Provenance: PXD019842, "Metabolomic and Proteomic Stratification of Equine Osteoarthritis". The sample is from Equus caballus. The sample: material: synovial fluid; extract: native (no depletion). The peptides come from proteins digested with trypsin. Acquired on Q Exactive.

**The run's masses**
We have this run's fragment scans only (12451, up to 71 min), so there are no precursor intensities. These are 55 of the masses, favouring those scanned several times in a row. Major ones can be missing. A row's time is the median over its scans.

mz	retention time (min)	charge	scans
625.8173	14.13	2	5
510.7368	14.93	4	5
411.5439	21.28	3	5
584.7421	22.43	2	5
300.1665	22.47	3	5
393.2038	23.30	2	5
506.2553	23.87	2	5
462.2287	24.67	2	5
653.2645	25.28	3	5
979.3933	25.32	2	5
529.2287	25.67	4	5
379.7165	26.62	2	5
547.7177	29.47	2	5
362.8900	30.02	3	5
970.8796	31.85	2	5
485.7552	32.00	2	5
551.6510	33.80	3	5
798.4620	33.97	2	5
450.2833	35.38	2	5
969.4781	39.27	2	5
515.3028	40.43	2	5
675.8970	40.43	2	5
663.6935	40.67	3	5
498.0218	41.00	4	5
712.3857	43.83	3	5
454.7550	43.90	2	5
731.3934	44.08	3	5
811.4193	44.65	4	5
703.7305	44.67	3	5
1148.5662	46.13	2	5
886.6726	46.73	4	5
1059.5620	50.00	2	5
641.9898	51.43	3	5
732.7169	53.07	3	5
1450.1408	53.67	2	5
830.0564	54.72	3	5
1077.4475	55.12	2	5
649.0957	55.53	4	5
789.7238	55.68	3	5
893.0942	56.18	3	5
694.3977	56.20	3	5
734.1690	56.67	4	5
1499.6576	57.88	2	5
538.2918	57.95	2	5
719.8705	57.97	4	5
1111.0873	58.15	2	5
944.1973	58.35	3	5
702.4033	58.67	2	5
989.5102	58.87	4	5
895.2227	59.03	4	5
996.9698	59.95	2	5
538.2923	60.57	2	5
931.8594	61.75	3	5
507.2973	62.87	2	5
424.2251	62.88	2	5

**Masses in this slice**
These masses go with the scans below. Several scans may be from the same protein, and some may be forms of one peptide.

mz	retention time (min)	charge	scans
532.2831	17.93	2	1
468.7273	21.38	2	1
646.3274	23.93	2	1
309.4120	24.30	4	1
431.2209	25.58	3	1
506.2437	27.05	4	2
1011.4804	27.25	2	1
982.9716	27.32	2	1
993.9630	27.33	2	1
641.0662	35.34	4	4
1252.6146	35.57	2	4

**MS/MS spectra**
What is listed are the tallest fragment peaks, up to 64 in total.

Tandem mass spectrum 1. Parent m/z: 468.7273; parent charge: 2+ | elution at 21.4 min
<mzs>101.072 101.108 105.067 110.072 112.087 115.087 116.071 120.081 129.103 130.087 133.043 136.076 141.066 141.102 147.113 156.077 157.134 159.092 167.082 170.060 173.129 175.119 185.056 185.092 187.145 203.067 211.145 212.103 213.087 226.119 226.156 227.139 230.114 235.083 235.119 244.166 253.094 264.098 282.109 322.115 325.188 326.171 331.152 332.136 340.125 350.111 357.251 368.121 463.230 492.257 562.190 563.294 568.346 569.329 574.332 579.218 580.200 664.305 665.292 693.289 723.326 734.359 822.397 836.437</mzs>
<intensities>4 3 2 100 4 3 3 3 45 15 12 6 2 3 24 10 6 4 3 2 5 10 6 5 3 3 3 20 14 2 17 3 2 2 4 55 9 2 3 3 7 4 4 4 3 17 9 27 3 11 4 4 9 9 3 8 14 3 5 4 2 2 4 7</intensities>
Proposed peptide: DDHPN(+0.98)LPK
Estimated confidence: high
Fragment annotation: imm H (110.072), y2 (244.166), y1-H2O (129.103), b3 (368.121), y1 (147.113), y2-H2O (226.156), b3-H2O (350.111), y1-NH3 (130.087), PN(+0.98) internal (213.087), b5 (580.200), DH internal (253.094), y3 (357.251), y5 (569.329), PN(+0.98)-CO internal (185.092), a6 (665.292), b6 (693.289), PN(+0.98)L internal (326.171), HP internal (235.119), b5-H2O (562.190), imm K (101.108), a3 (340.125), LP internal (211.145), y2-NH3 (227.139), a2 (203.067), HPN(+0.98)L internal (463.230)

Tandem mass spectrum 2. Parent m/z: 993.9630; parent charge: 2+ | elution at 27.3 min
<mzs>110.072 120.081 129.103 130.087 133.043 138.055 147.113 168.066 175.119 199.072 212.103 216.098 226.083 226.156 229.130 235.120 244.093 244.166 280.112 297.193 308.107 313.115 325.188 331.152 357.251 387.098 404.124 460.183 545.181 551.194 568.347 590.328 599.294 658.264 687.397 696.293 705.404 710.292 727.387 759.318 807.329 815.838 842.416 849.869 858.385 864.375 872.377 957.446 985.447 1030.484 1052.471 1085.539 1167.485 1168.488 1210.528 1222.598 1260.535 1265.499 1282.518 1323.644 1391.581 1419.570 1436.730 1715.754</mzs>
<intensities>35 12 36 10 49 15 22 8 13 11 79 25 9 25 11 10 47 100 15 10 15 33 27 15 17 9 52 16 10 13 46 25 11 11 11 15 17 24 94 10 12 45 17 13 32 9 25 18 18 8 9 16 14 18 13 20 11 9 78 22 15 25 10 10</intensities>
Compared with scan 1, the neutral mass is about 1050.47 Da heavier. Shared peaks include that scan's y1, y2 and y3.
Proposed peptide: NEC(+57.02)FLTHKDDHPNLPK with a sodium ion in place of a proton (+21.982 Da) (unlocalised)
Estimated confidence: high
Fragment annotation: y2 (244.166), PN internal (212.103), b10 (1282.518), b3 (404.124), imm C(cam) (133.043), b2 (244.093), y5 (568.347), b13 2+ (815.838), y1-H2O (129.103), imm H (110.072), PNL internal (325.188), b14 2+ (872.377), y2-H2O (226.156), b11 (1419.570), a2 (216.098), b11 2+ (710.292), y11 (1323.644), y1 (147.113), y10 (1222.598), precursor-NH3 2+ (985.447), y8 (957.446), y6 (705.404), y3 (357.251), y7 (842.416), y9 (1085.539), a11 (1391.581), C(+57.02)F-CO internal (280.112), C(+57.02)F internal (308.107), b4 (551.194), imm F (120.081), b13-NH3 2+ (807.329), HP internal (235.120), y1-NH3 (130.087), y12 (1436.730), b3-NH3 (387.098), b2-H2O (226.083), b10-NH3 (1265.499), b8 (1030.484)

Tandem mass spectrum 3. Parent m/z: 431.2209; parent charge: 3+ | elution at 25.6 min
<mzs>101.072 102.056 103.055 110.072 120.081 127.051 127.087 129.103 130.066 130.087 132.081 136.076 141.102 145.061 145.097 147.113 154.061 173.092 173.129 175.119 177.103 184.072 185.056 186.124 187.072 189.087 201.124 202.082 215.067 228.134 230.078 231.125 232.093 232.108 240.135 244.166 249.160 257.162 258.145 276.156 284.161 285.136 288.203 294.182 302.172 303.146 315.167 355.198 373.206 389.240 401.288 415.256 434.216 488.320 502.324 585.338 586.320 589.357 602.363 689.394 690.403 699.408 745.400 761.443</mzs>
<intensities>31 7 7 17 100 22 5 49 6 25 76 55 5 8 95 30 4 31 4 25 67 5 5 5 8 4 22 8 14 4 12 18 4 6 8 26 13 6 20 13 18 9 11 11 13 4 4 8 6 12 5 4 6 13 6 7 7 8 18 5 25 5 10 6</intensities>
Proposed peptide: (+57.02)-FNDLGEKHFK
Estimated confidence: very low
Fragment annotation: imm F (120.081), a1 (177.103), y1-H2O (129.103), y1 (147.113), y1-NH3 (130.087), imm H (110.072), y2 (294.182), y6 (745.400), imm E (102.056), y6 2+ (373.206), GEK internal (315.167)

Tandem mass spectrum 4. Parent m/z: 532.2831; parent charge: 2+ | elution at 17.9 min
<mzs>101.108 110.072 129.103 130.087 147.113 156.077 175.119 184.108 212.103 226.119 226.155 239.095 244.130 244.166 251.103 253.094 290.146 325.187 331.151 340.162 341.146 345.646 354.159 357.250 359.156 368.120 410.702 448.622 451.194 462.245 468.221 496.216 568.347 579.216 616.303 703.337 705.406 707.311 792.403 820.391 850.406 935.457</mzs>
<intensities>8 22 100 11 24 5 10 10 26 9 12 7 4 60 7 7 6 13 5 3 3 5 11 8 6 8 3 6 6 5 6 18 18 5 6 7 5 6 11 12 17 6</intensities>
Against scan 1, this peptide measures about 127.11 Da heavier. Shared peaks include scan 1's y1, y2 and y3. Shifted by that mass: that scan's b5 to 707.311 (b6 here), b6 to 820.391 (b7 here).
Proposed peptide: KDDHPNLPK
Estimated confidence: very high
Fragment annotation: y1-H2O (129.103), y2 (244.166), PN internal (212.103), y1 (147.113), imm H (110.072), b4 (496.216), y5 (568.347), PNL internal (325.187), b7 (820.391), y2-H2O (226.155), b6 2+ (354.159), y1-NH3 (130.087), a7 (792.403), PN-CO internal (184.108), b2-H2O (226.119), DDH internal (368.120), a1 (101.108), y3 (357.250), DH internal (253.094), y8 (935.457), b6 (707.311), a4 (468.221), b3 (359.156), b6-NH3 2+ (345.646), y6 (705.406), HPNL internal (462.245), b2 (244.130), b3-H2O (341.146), b7 2+ (410.702)

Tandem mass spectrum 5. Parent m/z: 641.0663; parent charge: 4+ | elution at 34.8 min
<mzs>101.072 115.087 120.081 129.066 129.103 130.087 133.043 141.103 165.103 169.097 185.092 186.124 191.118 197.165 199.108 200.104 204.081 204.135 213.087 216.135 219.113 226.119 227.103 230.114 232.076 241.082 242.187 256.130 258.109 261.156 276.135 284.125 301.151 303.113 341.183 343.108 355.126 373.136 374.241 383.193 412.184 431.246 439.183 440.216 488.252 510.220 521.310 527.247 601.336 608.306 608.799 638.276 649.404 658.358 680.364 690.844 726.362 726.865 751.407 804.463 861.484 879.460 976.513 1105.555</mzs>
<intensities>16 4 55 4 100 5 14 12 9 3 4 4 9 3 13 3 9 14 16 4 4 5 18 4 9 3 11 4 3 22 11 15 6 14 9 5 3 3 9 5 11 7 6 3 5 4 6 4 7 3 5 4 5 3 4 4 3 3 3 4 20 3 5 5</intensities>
Proposed peptide: no reliable match

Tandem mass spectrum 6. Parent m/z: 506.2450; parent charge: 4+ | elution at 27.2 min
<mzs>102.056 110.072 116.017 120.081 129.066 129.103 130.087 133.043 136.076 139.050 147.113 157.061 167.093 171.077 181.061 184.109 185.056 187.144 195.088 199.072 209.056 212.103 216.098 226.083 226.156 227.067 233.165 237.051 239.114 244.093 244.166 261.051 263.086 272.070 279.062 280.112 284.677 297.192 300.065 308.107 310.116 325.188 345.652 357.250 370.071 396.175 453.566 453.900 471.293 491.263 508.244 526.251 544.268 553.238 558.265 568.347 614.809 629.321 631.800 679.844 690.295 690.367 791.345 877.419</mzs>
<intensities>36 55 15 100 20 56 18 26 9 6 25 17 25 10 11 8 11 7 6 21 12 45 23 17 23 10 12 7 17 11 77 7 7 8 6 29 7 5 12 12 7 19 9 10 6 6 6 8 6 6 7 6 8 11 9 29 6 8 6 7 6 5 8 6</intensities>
Proposed peptide: NEC(+57.02)FLTHKDDH(+57.02)PNLPK
Estimated confidence: very low
Alternatives: NEC(+57.02)FLTH(+57.02)KDDHPNLPK, very low; NEC(+57.02)FLTHK(+57.02)DDHPNLPK, very low; NEC(+57.02)FLTHKDD(+57.02)HPNLPK, very low
Same sequence; the site is what is uncertain.
Fragment annotation, assuming the first: imm F (120.081), y2 (244.166), y1-H2O (129.103), imm H (110.072), PN internal (212.103), imm E (102.056), y5 (568.347), C(+57.02)F-CO internal (280.112), imm C(cam) (133.043), y1 (147.113), y2-H2O (226.156), a2 (216.098), PNL internal (325.188), y1-NH3 (130.087), b2-H2O (226.083), TH internal (239.114), C(+57.02)F internal (308.107), b2 (244.093), KDDH(+57.02) internal (553.238), y3 (357.250), b2-NH3 (227.067), y10 2+ (629.321), PN-CO internal (184.109), y11 3+ 13C (453.900), y5 2+ (284.677), DH(+57.02) internal (310.116), y11 2+ (679.844), y4 (471.293), y12 3+ (491.263), y11 3+ (453.566)

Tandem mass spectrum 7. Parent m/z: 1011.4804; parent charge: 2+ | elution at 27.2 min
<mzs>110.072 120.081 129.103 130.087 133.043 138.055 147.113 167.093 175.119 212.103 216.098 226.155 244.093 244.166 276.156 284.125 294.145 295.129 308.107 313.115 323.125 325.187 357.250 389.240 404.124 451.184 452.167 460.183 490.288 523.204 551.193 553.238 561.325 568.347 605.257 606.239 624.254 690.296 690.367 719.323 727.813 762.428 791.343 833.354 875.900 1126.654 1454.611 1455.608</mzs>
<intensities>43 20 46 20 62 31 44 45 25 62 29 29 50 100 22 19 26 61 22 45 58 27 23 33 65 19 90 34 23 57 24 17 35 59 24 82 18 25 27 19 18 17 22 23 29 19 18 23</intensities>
Compared with scan 2, this peptide measures about 35.03 Da heavier. The peaks in common include scan 2's b2, b3, b4, y1, y2, y3 and y5. Moved by the same mass, divided by the ion's charge: that scan's b11 to 1454.611, b11 2+ to 727.813, b13 2+ to 833.354.
Proposed peptide: NEC(+57.02)FLTHKDDH(+57.02)PNLPK
Estimated confidence: moderate
Fragment annotation: y2 (244.166), b3 (404.124), imm C(cam) (133.043), y5 (568.347), b2 (244.093), y1-H2O (129.103), y1 (147.113), imm H (110.072), a2 (216.098), y2-H2O (226.155), PNL internal (325.187), b4 (551.193), b13 2+ (833.354), y3 (357.250), b11 13C (1455.608), imm F (120.081), y1-NH3 (130.087), b11 2+ (727.813), b11 (1454.611), y6 (762.428), KDDH(+57.02) internal (553.238)

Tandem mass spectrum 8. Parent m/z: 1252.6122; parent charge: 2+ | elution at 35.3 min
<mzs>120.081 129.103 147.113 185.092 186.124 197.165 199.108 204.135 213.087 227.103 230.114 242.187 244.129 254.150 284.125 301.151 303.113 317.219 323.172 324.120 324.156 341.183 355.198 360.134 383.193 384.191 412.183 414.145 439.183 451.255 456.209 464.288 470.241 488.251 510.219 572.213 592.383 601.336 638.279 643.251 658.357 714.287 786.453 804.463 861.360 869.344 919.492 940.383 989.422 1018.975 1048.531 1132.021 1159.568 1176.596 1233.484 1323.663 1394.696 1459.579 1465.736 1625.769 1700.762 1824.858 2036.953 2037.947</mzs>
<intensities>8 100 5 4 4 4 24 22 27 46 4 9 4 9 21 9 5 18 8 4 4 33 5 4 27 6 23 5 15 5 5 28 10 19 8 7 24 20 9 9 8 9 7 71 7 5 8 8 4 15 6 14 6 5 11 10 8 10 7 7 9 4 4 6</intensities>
Proposed peptide: LKPEPDAQC(+57.02)AAFQEDPDKFLGK
Estimated confidence: very high
Fragment annotation: y1-H2O (129.103), y7 (804.463), PDK internal (341.183), y4 (464.288), y5 (592.383), PDAQ internal (412.183), y2 (204.135), PDA internal (284.125), PDKFL internal (601.336), PDKF internal (488.251), y3 (317.219), PEPD internal (439.183), y18 2+ (1018.975), y20 2+ (1132.021), y11 (1323.663), b2 (242.187), PDAQC(+57.02)A internal (643.251), PEPDAQ internal (638.279), b15 (1700.762), PEPDA internal (510.219), y12 (1394.696), y8 (919.492), imm F (120.081), PDKFLG internal (658.357), y13 (1465.736), y7-H2O (786.453), PDAQC(+57.02) internal (572.213), y14 (1625.769), y18 13C (2037.947), y10-NH3 (1159.568), y9 (1048.531), b4-NH3 (451.255), y1 (147.113), C(+57.02)AA internal (303.113), y10 (1176.596), KPE internal (355.198), DPDK internal (456.209), y2-H2O (186.124), y16 (1824.858), y18 (2036.953), AQC(+57.02) internal (360.134), PEP internal (324.156)

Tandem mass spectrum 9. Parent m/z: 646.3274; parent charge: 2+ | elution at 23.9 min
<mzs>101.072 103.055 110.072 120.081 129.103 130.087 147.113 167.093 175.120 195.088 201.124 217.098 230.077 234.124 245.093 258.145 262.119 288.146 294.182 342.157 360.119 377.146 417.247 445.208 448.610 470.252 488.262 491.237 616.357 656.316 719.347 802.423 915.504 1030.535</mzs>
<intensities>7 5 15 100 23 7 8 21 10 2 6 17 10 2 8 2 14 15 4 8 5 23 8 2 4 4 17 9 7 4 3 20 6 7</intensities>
Proposed peptide: FNDLGEKH(+57.02)FK
Estimated confidence: moderate
Fragment annotation: imm F (120.081), y1-H2O (129.103), b3 (377.146), y6 (802.423), y3 (488.262), imm H (110.072), b2 (262.119), ND internal (230.077), y1 (147.113), b2-NH3 (245.093), H(+57.02)F internal (342.157), y1-NH3 (130.087), y4 (616.357), y8 (1030.535), y7 (915.504), b3-NH3 (360.119), y2 (294.182), y3-H2O (470.252), EK internal (258.145), a2 (234.124)

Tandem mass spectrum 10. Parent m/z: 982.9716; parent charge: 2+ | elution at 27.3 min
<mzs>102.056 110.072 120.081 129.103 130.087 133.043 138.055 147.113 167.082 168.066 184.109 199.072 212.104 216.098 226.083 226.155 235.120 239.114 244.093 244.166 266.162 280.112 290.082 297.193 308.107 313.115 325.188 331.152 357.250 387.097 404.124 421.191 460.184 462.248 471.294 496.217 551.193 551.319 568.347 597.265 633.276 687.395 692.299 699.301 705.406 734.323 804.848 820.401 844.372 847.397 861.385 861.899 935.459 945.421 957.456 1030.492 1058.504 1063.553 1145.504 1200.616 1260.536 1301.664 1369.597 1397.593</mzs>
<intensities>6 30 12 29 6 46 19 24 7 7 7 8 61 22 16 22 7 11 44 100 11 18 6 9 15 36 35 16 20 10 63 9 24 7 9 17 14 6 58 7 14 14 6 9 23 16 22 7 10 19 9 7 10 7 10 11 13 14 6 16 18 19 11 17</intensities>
Compared with scan 2, the neutral mass is about 21.98 Da lighter. The peaks in common include that scan's b2, b3, b4, y1, y2, y3, y5 and y6. Shifted by that mass, divided by the ion's charge: scan 2's b10 to 1260.536, b11 to 1397.593, b11 2+ to 699.301, b13 2+ to 804.848, b14 2+ to 861.385.
Proposed peptide: NEC(+57.02)FLTHKDDHPNLPK
Estimated confidence: very high
Fragment annotation: y2 (244.166), b3 (404.124), PN internal (212.104), y5 (568.347), imm C(cam) (133.043), b2 (244.093), PNL internal (325.188), imm H (110.072), y1-H2O (129.103), y1 (147.113), y6 (705.406), a2 (216.098), b13 2+ (804.848), y2-H2O (226.155), y3 (357.250), y11 (1301.664), C(+57.02)F-CO internal (280.112), b10 (1260.536), HKDD internal (496.217), b11 (1397.593), b2-H2O (226.083), y10 (1200.616), C(+57.02)F internal (308.107), b4 (551.193), y9 (1063.553), imm F (120.081), TH internal (239.114), a11 (1369.597), HK internal (266.162), y8 (935.459), b3-NH3 (387.097), b11 2+ (699.301), b14 2+ (861.385), y4 (471.294), C(+57.02)FL internal (421.191), HPNL internal (462.248), PN-CO internal (184.109), HP internal (235.120), imm E (102.056), y5-NH3 (551.319), y1-NH3 (130.087), b9 (1145.504), EC(+57.02) internal (290.082)

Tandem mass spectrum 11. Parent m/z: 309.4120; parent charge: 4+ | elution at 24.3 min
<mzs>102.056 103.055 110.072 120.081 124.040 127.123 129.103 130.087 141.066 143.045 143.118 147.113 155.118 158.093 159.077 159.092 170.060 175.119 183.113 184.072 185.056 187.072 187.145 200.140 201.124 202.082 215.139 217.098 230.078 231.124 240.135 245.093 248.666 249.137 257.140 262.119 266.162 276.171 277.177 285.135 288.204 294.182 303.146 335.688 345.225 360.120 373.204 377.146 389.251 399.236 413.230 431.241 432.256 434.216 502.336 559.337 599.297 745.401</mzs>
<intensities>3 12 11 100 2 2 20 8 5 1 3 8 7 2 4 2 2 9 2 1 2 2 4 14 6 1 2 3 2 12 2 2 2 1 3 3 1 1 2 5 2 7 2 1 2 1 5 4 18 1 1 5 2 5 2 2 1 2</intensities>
Proposed peptide: FNDLGEKHFK
Estimated confidence: very high
Fragment annotation: imm F (120.081), y1-H2O (129.103), imm H (110.072), y1 (147.113), y1-NH3 (130.087), y2 (294.182), y6 2+ (373.204), HF internal (285.135), y3 (431.241), GE-CO internal (159.077), b3 (377.146), b2 (262.119), HF-CO internal (257.140), imm E (102.056), y6 (745.401), GE internal (187.072), b2-NH3 (245.093), y4 (559.337), ND internal (230.078), y5-H2O 2+ (335.688), y6 3+ (249.137), y3-H2O (413.230), KH internal (266.162), b3-NH3 (360.120), y2-H2O (276.171), ND-CO internal (202.082)

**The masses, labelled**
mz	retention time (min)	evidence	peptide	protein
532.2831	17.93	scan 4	KDDHPNLPK	ALB
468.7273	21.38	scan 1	DDHPN(+0.98)LPK	ALB
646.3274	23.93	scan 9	FNDLGEKH(+57.02)FK (uncertain)	ALB, if the peptide is right
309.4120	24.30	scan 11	FNDLGEKHFK	ALB
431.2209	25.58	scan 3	(+57.02)-FNDLGEKHFK (only a guess)	ALB, if the peptide is right
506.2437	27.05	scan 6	NEC(+57.02)FLTHKDDH(+57.02)PNLPK (only a guess)	ALB, if the peptide is right
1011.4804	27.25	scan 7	NEC(+57.02)FLTHKDDH(+57.02)PNLPK (uncertain)	ALB, if the peptide is right
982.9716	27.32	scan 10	NEC(+57.02)FLTHKDDHPNLPK	ALB
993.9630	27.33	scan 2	NEC(+57.02)FLTHKDDHPNLPK plus a sodium ion in place of a proton (+21.982 Da), site not determined	ALB
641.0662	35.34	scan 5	unknown	-
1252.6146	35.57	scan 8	LKPEPDAQC(+57.02)AAFQEDPDKFLGK	ALB

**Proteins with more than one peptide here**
- Scans 1, 2, 4, 8, 10 and 11: 5 peptides of Albumin (ALB, P35747). These scans cover residues 35-44 and 123-160 of its 607 residues. Scans 3, 6, 7 and 9 may belong here too.